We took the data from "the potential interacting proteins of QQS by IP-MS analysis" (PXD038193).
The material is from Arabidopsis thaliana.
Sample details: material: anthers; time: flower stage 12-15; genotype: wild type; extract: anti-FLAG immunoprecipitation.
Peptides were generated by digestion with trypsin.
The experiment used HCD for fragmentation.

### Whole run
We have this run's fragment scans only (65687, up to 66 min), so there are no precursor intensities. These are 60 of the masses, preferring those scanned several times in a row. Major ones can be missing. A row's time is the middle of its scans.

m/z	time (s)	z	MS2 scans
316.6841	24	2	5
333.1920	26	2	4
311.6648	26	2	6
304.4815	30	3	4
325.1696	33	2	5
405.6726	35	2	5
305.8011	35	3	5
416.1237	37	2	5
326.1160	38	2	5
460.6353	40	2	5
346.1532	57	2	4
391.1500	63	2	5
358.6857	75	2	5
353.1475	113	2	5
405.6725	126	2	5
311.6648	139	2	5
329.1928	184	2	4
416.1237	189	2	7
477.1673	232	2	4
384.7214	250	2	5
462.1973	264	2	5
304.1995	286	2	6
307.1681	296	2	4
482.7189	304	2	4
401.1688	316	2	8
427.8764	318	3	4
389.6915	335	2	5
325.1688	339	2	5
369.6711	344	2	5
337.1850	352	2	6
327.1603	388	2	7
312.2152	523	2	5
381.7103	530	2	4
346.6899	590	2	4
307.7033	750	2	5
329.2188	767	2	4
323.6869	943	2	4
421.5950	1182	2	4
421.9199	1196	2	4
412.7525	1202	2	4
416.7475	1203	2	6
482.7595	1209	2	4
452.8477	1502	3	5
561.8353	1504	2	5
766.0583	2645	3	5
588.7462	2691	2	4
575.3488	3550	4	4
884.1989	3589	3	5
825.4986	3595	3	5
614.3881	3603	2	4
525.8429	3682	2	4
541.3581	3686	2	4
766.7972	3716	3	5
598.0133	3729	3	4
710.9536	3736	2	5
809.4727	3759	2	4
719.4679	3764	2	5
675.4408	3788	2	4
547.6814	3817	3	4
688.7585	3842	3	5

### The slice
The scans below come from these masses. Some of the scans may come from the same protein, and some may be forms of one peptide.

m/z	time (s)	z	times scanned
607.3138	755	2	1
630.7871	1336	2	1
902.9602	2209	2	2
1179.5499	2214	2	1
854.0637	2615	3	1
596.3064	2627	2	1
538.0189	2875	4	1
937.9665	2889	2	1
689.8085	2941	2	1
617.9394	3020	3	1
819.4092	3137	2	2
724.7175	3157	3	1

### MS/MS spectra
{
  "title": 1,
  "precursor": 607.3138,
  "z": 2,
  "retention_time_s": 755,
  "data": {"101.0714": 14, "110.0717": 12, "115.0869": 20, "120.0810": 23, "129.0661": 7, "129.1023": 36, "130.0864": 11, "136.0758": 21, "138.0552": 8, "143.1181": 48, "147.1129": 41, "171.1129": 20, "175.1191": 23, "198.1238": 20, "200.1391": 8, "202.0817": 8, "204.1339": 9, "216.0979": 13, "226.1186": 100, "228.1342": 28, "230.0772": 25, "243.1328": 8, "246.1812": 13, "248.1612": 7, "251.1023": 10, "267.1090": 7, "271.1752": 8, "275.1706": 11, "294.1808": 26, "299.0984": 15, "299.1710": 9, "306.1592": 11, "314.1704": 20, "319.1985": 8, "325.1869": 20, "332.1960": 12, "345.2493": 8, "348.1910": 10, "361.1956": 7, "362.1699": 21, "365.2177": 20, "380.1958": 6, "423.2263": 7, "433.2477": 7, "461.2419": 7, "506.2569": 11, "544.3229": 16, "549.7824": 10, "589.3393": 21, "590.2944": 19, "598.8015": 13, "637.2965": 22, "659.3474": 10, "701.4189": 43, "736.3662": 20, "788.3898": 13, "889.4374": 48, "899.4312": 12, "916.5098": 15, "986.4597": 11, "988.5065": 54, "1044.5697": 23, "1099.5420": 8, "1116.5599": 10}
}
Candidate: PQVTEDQIQR - firm
Protein: UDP-glucose 6-dehydrogenase 2 (UGD2, Q9LIA8)
Identified fragments: 101.0714 is imm Q; 175.1191 is y1; 198.1238 is a2; 226.1186 is b2; 325.1869 is b3; 544.3229 is y4; 549.7824 is y9-H2O++; 598.8015 is precursor-NH3++; 659.3474 is y5; 788.3898 is y6; 889.4374 is y7; 988.5065 is y8; 1099.5420 is y9-NH3; 1116.5599 is y9

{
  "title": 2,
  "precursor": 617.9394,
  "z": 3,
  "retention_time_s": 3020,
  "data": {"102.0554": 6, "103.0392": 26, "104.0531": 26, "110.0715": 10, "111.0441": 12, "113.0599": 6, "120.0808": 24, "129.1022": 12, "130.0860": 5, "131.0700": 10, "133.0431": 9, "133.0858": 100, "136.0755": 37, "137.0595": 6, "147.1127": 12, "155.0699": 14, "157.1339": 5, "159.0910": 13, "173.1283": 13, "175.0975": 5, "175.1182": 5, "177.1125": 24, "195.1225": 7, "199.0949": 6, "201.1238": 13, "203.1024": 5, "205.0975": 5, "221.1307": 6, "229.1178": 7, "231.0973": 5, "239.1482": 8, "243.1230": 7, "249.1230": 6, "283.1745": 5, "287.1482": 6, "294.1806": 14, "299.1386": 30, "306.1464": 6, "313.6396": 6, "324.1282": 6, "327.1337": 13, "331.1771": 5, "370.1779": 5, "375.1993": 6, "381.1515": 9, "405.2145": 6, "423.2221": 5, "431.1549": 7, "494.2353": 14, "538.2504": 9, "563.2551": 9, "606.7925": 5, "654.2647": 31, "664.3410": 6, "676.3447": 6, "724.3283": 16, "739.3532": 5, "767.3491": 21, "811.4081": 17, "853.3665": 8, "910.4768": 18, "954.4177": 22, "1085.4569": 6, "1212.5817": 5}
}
Candidate: DAHGIC(cam)IMTEWDEFK - firm
Protein: UDP-glucose 6-dehydrogenase 2 (UGD2, Q9LIA8)
Identified fragments: 102.0554 is imm E; 104.0531 is imm M; 110.0715 is imm H; 120.0808 is imm F; 129.1022 is y1-H2O; 130.0860 is y1-NH3; 133.0431 is imm C(cam); 147.1127 is y1; 159.0910 is imm W; 294.1806 is y2; 324.1282 is b3; 381.1515 is b4; 405.2145 is y3-H2O; 423.2221 is y3; 431.1549 is internal EWD; 494.2353 is b5; 538.2504 is y4; 654.2647 is b6; 724.3283 is y5; 739.3532 is a7; 767.3491 is b7; 853.3665 is y6; 954.4177 is y7; 1085.4569 is y8

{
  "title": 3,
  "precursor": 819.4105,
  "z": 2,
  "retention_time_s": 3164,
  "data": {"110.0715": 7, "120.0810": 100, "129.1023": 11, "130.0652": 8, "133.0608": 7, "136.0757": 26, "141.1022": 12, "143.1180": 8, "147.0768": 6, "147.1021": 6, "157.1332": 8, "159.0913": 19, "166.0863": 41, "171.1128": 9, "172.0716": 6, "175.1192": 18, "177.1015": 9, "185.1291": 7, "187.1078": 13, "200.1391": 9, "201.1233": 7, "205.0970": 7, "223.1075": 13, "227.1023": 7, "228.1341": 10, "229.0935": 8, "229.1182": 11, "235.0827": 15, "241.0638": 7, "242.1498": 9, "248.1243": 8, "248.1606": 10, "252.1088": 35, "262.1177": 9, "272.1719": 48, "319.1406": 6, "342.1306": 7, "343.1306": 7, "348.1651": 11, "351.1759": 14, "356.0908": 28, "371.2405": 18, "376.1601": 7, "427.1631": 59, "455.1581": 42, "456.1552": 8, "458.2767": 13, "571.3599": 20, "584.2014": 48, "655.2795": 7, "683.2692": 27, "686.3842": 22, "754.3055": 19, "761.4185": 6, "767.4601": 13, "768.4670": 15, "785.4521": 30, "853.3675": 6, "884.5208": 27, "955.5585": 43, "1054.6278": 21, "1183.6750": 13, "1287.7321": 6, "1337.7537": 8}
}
Candidate: C(pyrocam)PDVEVAVVDISVPR - fair
Protein: UDP-glucose 6-dehydrogenase 2 (UGD2, Q9LIA8), if the peptide is right
Identified fragments: 143.1180 is internal VA-CO; 171.1128 is internal VA; 175.1192 is y1; 187.1078 is internal SV; 201.1233 is internal IS; 229.1182 is internal VE; 241.0638 is b2; 272.1719 is y2; 356.0908 is b3; 371.2405 is y3; 427.1631 is a4; 455.1581 is b4; 458.2767 is y4; 571.3599 is y5; 584.2014 is b5; 655.2795 is a6; 683.2692 is b6; 686.3842 is y6; 754.3055 is b7; 785.4521 is y7; 853.3675 is b8; 884.5208 is y8; 955.5585 is y9; 1054.6278 is y10; 1183.6750 is y11

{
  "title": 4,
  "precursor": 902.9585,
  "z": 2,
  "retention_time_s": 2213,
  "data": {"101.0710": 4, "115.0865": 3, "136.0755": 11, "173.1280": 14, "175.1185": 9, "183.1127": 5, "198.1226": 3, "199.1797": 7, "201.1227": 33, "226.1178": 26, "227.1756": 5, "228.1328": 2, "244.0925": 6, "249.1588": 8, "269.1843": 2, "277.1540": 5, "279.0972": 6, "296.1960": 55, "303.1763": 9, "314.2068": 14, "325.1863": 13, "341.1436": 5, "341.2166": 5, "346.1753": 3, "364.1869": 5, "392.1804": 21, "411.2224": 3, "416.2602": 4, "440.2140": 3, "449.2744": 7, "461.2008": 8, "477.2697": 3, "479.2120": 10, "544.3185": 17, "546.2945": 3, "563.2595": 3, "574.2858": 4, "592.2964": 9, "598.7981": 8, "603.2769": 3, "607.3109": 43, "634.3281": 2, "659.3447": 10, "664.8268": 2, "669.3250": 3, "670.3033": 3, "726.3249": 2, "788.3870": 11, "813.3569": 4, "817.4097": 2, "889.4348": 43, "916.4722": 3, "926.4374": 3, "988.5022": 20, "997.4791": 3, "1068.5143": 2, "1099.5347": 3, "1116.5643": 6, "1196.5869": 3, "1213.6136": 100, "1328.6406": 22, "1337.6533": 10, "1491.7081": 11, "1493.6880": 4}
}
Against scan 1, this peptide measures about 591.29 Da heavier. The peaks in common include that scan's y1, y4, y5, y6, y7, y8 and y9. Moved by the same mass: that scan's b2 to 817.4097 (b7 here), b3 to 916.4722 (b8 here).
Candidate: LSIYDPQVTEDQIQR - firm
Protein: UDP-glucose 6-dehydrogenase 2 (UGD2, Q9LIA8)
Identified fragments: 101.0710 is imm Q; 136.0755 is imm Y; 173.1280 is a2; 175.1185 is y1; 183.1127 is b2-H2O; 198.1226 is internal PQ-CO; 201.1227 is b2; 226.1178 is internal PQ; 228.1328 is internal QV; 244.0925 is internal DQ; 249.1588 is internal IY-CO; 277.1540 is internal IY; 279.0972 is internal YD; 296.1960 is b3-H2O; 303.1763 is y2; 314.2068 is b3; 325.1863 is internal PQV; 341.1436 is internal DPQ; 346.1753 is internal SIY-H2O; 364.1869 is internal SIY; 392.1804 is internal IYD; 416.2602 is y3; 440.2140 is internal DPQV; 449.2744 is a4; 477.2697 is b4; 479.2120 is internal SIYD; 544.3185 is y4; 574.2858 is b5-H2O; 592.2964 is b5; 598.7981 is y10-NH3++; 607.3109 is y10++; 659.3447 is y5; 664.8268 is y11++; 670.3033 is internal PQVTED; 788.3870 is y6; 817.4097 is b7; 889.4348 is y7; 916.4722 is b8; 988.5022 is y8; 1099.5347 is y9-NH3; 1116.5643 is y9; 1196.5869 is y10-NH3; 1213.6136 is y10; 1328.6406 is y11; 1491.7081 is y12

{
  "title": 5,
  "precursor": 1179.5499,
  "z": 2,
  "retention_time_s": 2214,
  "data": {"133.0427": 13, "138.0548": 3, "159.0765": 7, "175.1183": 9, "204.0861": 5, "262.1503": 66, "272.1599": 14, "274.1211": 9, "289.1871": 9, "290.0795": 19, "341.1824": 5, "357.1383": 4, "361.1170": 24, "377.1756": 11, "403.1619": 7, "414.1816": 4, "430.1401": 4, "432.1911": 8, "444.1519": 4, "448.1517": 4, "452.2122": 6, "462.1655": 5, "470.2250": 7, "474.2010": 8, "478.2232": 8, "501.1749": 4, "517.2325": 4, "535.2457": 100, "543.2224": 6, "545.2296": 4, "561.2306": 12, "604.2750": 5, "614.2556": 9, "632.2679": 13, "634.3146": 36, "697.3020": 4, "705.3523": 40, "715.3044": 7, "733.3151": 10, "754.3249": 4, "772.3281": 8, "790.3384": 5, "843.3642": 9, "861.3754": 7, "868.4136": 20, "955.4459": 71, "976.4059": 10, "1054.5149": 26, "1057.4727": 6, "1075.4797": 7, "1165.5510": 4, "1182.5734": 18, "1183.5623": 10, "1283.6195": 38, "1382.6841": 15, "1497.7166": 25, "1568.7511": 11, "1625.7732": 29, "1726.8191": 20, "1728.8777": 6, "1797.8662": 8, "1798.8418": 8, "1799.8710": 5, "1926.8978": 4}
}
Candidate: SALC(cam)EATGADVTQVSYAVGTDSR - firm
Protein: UDP-glucose 6-dehydrogenase 2 (UGD2, Q9LIA8)
Identified fragments: 133.0427 is imm C(cam); 159.0765 is b2; 175.1183 is y1; 262.1503 is y2; 272.1599 is b3; 274.1211 is internal LC(cam); 290.0795 is internal C(cam)E; 361.1170 is internal C(cam)EA; 377.1756 is y3; 403.1619 is internal LC(cam)E; 414.1816 is b4-H2O; 432.1911 is b4; 462.1655 is internal C(cam)EAT; 474.2010 is internal ALC(cam)E; 478.2232 is y4; 517.2325 is y5-H2O; 535.2457 is y5; 543.2224 is b5-H2O; 561.2306 is b5; 604.2750 is a6; 614.2556 is b6-H2O; 632.2679 is b6; 634.3146 is y6; 705.3523 is y7; 715.3044 is b7-H2O; 733.3151 is b7; 772.3281 is b8-H2O; 790.3384 is b8; 843.3642 is b9-H2O; 861.3754 is b9; 868.4136 is y8; 955.4459 is y9; 976.4059 is b10; 1054.5149 is y10; 1075.4797 is b11; 1165.5510 is y11-NH3; 1182.5734 is y11; 1283.6195 is y12; 1382.6841 is y13; 1497.7166 is y14; 1568.7511 is y15; 1625.7732 is y16; 1726.8191 is y17; 1797.8662 is y18; 1926.8978 is y19

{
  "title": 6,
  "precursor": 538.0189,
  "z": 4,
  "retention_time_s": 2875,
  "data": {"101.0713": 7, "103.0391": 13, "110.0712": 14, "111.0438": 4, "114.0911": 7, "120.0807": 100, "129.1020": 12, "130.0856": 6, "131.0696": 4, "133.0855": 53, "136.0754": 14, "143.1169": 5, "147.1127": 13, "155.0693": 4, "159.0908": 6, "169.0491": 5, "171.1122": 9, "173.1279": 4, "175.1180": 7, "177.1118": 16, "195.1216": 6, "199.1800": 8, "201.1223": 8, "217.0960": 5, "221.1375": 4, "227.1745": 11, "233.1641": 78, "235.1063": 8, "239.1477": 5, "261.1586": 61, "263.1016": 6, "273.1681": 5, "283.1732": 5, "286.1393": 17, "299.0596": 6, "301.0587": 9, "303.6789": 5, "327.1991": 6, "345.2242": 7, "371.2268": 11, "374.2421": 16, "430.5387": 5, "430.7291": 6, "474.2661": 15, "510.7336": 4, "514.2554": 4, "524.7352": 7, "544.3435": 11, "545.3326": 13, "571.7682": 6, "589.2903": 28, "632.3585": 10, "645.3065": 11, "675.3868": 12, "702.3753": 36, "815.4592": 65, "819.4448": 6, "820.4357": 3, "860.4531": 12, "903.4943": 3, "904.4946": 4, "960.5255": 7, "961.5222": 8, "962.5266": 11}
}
Candidate: FDWDHPLHLQPMSPTTVK - good
Protein: UDP-glucose 6-dehydrogenase 2 (UGD2, Q9LIA8) (or a close relative)
Identified fragments: 101.0713 is imm Q; 110.0712 is imm H; 120.0807 is imm F; 129.1020 is y1-H2O; 130.0856 is y1-NH3; 147.1127 is y1; 159.0908 is imm W; 235.1063 is a2; 263.1016 is b2; 273.1681 is y5++; 430.5387 is b10+++; 430.7291 is y8++; 524.7352 is b8++; 545.3326 is y5; 632.3585 is y6; 645.3065 is b10++; 860.4531 is y8
Further peaks fit a co-eluting peptide: LGDIMGLLNK [z=2] - 171.1122 is b2; 286.1393 is b3; 374.2421 is y3; 544.3435 is y5; 675.3868 is y6; 903.4943 is y8

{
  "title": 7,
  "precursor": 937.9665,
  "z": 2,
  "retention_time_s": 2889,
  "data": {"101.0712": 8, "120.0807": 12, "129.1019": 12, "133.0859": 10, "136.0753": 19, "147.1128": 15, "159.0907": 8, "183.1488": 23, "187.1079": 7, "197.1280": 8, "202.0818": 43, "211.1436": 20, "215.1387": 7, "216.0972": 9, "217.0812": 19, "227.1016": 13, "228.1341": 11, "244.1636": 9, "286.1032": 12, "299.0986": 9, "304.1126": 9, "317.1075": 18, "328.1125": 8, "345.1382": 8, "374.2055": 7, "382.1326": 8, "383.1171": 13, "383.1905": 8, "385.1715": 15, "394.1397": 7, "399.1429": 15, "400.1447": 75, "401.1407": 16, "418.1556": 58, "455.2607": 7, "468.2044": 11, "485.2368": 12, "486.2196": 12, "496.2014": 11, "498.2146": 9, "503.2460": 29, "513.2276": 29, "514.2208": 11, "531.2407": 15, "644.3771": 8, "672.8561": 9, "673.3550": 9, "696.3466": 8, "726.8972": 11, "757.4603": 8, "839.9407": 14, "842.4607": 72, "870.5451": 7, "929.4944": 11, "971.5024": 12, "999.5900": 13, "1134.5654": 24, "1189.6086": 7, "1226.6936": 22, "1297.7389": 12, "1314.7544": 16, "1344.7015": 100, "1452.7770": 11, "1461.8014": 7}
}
Candidate: NSDTLPIYEPGLDDVVK - good
Protein: UDP-glucose 6-dehydrogenase 2 (UGD2, Q9LIA8)
Identified fragments: 129.1019 is y1-H2O; 136.0753 is imm Y; 147.1128 is y1; 183.1488 is internal LP-CO; 197.1280 is internal TL-H2O; 202.0818 is b2; 211.1436 is internal LP; 215.1387 is internal TL; 217.0812 is internal DT; 227.1016 is internal EP; 286.1032 is internal SDT-H2O; 299.0986 is b3-H2O; 304.1126 is internal SDT; 317.1075 is b3; 374.2055 is internal PIY; 383.1905 is internal PGLD; 400.1447 is b4-H2O; 418.1556 is b4; 498.2146 is internal PGLDD; 503.2460 is a5; 513.2276 is b5-H2O; 531.2407 is b5; 672.8561 is y12++; 673.3550 is y12++ iso1; 842.4607 is y8; 971.5024 is y9; 1134.5654 is y10; 1344.7015 is y12

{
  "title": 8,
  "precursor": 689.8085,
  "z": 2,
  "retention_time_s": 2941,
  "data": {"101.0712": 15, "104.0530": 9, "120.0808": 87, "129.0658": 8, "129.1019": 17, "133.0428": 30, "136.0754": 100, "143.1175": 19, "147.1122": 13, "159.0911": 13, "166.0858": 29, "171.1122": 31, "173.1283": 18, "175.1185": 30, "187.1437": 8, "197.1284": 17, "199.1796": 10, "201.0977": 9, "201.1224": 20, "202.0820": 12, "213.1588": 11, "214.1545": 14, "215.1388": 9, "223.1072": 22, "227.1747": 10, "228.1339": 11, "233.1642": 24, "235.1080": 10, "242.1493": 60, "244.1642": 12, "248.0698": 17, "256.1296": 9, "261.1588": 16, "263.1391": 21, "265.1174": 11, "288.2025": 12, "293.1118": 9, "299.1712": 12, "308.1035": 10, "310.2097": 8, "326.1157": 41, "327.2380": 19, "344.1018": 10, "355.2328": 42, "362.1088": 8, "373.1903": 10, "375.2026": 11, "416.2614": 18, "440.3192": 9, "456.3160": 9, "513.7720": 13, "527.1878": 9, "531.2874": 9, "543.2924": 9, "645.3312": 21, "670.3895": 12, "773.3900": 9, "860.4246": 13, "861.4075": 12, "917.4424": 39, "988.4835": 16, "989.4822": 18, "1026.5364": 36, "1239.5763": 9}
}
Candidate: FLNSSVGFGGSC(cam)F - fair
Protein: UDP-glucose 6-dehydrogenase 2 (UGD2, Q9LIA8) (or a close relative), if the peptide is right
Identified fragments: 120.0808 is imm F; 133.0428 is imm C(cam); 166.0858 is y1; 233.1642 is a2; 261.1588 is b2; 308.1035 is y2-H2O; 326.1157 is y2; 375.2026 is b3; 527.1878 is y5

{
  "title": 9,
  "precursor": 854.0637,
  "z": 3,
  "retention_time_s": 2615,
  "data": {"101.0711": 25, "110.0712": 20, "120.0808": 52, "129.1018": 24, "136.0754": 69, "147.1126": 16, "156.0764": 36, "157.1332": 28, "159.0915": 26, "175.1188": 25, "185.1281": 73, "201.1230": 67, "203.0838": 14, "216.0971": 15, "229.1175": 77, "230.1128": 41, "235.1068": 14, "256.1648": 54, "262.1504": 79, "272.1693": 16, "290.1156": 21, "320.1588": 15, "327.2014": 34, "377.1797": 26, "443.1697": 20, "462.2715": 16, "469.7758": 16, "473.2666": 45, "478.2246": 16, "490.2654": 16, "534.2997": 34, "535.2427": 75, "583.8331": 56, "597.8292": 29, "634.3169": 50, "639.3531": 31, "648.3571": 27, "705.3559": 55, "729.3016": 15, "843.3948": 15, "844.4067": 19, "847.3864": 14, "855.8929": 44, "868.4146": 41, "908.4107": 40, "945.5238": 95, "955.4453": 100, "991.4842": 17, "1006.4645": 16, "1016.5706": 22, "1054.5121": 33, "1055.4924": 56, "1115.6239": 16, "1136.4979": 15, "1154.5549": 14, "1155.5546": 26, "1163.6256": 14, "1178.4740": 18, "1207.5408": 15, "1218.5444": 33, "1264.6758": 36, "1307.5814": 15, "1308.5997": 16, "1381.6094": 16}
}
Against scan 5, this peptide measures about 202.08 Da heavier. The peaks in common include that scan's y3, y4, y5, y6, y7, y8, y9 and y10. Shifted by that mass: scan 5's b10 to 1178.4740 (b12 here).
Candidate: AMSALC(cam)EATGADVTQVSYAVGTDSR - firm
Protein: UDP-glucose 6-dehydrogenase 2 (UGD2, Q9LIA8)
Identified fragments: 101.0711 is imm Q; 136.0754 is imm Y; 175.1188 is y1; 203.0838 is b2; 230.1128 is internal ATG; 262.1504 is y2; 290.1156 is b3; 377.1797 is y3; 478.2246 is y4; 535.2427 is y5; 634.3169 is y6; 705.3559 is y7; 868.4146 is y8; 955.4453 is y9; 1054.5121 is y10; 1178.4740 is b12

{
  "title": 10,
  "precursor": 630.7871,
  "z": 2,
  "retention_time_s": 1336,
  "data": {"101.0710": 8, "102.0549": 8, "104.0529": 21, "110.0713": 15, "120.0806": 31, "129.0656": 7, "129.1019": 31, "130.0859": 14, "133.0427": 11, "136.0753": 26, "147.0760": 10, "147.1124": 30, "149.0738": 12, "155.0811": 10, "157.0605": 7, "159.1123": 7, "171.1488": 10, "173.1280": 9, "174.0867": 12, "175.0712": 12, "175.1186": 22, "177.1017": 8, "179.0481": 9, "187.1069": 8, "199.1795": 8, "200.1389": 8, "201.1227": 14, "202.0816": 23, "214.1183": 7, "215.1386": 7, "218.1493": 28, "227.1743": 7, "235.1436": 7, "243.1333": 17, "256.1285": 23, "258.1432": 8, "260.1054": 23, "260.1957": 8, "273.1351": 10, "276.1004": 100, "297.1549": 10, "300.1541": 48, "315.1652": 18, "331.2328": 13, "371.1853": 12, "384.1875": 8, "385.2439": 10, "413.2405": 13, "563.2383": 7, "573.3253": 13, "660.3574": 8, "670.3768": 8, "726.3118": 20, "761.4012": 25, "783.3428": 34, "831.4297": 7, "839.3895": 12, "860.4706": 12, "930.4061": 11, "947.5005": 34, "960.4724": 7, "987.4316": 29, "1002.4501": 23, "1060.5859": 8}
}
Candidate: SSVGFGGSC(cam)FQK - firm
Protein: UDP-glucose 6-dehydrogenase 2 (UGD2, Q9LIA8) (or a close relative)
Identified fragments: 101.0710 is imm Q; 120.0806 is imm F; 129.1019 is y1-H2O; 130.0859 is y1-NH3; 133.0427 is imm C(cam); 147.0760 is a2; 147.1124 is y1; 157.0605 is b2-H2O; 175.0712 is b2; 202.0816 is internal GGS; 256.1285 is b3-H2O; 258.1432 is y2-NH3; 783.3428 is y7; 930.4061 is y8; 987.4316 is y9

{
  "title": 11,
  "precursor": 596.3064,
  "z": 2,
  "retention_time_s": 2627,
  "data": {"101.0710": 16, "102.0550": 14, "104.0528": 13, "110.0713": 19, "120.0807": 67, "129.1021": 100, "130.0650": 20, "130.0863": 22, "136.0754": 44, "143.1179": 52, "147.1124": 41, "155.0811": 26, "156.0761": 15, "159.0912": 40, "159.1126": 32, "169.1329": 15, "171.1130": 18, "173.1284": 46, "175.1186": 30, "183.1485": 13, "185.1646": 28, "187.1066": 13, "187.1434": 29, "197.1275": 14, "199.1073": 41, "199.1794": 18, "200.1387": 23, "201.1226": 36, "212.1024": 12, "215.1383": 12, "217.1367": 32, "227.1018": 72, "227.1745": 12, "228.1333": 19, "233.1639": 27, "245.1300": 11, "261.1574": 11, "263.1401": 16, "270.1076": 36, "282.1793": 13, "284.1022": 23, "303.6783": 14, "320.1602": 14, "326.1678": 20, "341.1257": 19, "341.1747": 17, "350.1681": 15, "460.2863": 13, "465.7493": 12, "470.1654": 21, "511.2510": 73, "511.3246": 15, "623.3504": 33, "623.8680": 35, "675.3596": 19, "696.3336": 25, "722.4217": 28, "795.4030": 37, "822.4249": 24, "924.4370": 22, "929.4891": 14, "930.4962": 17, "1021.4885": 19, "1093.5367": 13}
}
Candidate: GLPEVAEYWK - firm
Protein: UDP-glucose 6-dehydrogenase 2 (UGD2, Q9LIA8) (or a close relative)
Identified fragments: 102.0550 is imm E; 129.1021 is y1-H2O; 130.0863 is y1-NH3; 136.0754 is imm Y; 143.1179 is a2; 147.1124 is y1; 159.0912 is imm W; 171.1130 is b2; 326.1678 is internal PEV; 511.2510 is y8++; 696.3336 is y5; 795.4030 is y6; 924.4370 is y7; 1021.4885 is y8

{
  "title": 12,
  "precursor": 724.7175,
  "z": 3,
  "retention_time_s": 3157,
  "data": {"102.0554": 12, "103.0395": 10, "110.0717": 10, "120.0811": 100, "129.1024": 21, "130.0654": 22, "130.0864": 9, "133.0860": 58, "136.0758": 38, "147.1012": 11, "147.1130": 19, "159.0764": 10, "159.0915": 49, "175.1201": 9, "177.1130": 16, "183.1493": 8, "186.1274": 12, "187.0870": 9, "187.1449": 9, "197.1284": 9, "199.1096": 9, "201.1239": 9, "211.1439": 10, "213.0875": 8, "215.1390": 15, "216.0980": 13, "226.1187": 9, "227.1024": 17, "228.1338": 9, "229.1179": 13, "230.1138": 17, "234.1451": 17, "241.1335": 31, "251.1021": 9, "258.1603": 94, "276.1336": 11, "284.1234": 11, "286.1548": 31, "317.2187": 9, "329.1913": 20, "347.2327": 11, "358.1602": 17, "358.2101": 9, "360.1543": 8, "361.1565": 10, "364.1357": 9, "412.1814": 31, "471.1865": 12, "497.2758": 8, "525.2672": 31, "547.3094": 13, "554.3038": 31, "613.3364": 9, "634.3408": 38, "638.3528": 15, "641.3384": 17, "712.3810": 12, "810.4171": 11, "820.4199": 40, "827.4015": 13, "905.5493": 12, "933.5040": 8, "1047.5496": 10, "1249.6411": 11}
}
Candidate: WVPEGQIITTNLWSAELSK - firm
Protein: UDP-glucose 6-dehydrogenase 2 (UGD2, Q9LIA8) (or a close relative)
Identified fragments: 102.0554 is imm E; 129.1024 is y1-H2O; 130.0864 is y1-NH3; 147.1130 is y1; 159.0915 is imm W; 234.1451 is y2; 258.1603 is a2; 284.1234 is internal PEG; 286.1548 is b2; 347.2327 is y3; 412.1814 is internal PEGQ; 525.2672 is internal PEGQI; 547.3094 is y5; 634.3408 is y6; 638.3528 is internal PEGQII; 810.4171 is b7; 820.4199 is y7; 933.5040 is y8; 1047.5496 is y9; 1249.6411 is y11

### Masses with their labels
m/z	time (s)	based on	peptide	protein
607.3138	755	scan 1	PQVTEDQIQR	UGD2
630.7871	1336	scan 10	SSVGFGGSC(cam)FQK	UGD2 (or a close relative)
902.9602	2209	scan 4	LSIYDPQVTEDQIQR	UGD2
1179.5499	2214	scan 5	SALC(cam)EATGADVTQVSYAVGTDSR	UGD2
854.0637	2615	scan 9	AMSALC(cam)EATGADVTQVSYAVGTDSR	UGD2
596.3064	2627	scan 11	GLPEVAEYWK	UGD2 (or a close relative)
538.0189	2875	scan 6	FDWDHPLHLQPMSPTTVK	UGD2 (or a close relative)
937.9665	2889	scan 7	NSDTLPIYEPGLDDVVK	UGD2
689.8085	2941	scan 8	FLNSSVGFGGSC(cam)F (uncertain)	UGD2 (or a close relative), if the peptide is right
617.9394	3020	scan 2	DAHGIC(cam)IMTEWDEFK	UGD2
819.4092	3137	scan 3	C(pyrocam)PDVEVAVVDISVPR (uncertain)	UGD2, if the peptide is right
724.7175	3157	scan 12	WVPEGQIITTNLWSAELSK	UGD2 (or a close relative)

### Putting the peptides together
- Scans 1, 2, 4, 5, 6, 7, 9, 10, 11 and 12: 10 peptides of UDP-glucose 6-dehydrogenase 2 (UGD2, Q9LIA8). These scans cover residues 43-59, 198-216, 232-256, 264-275, 288-297, 360-374, 381-398 and 412-426 of its 480 residues. 4 of the peptides could also come from a close relative. Scans 3 and 8 may belong here too.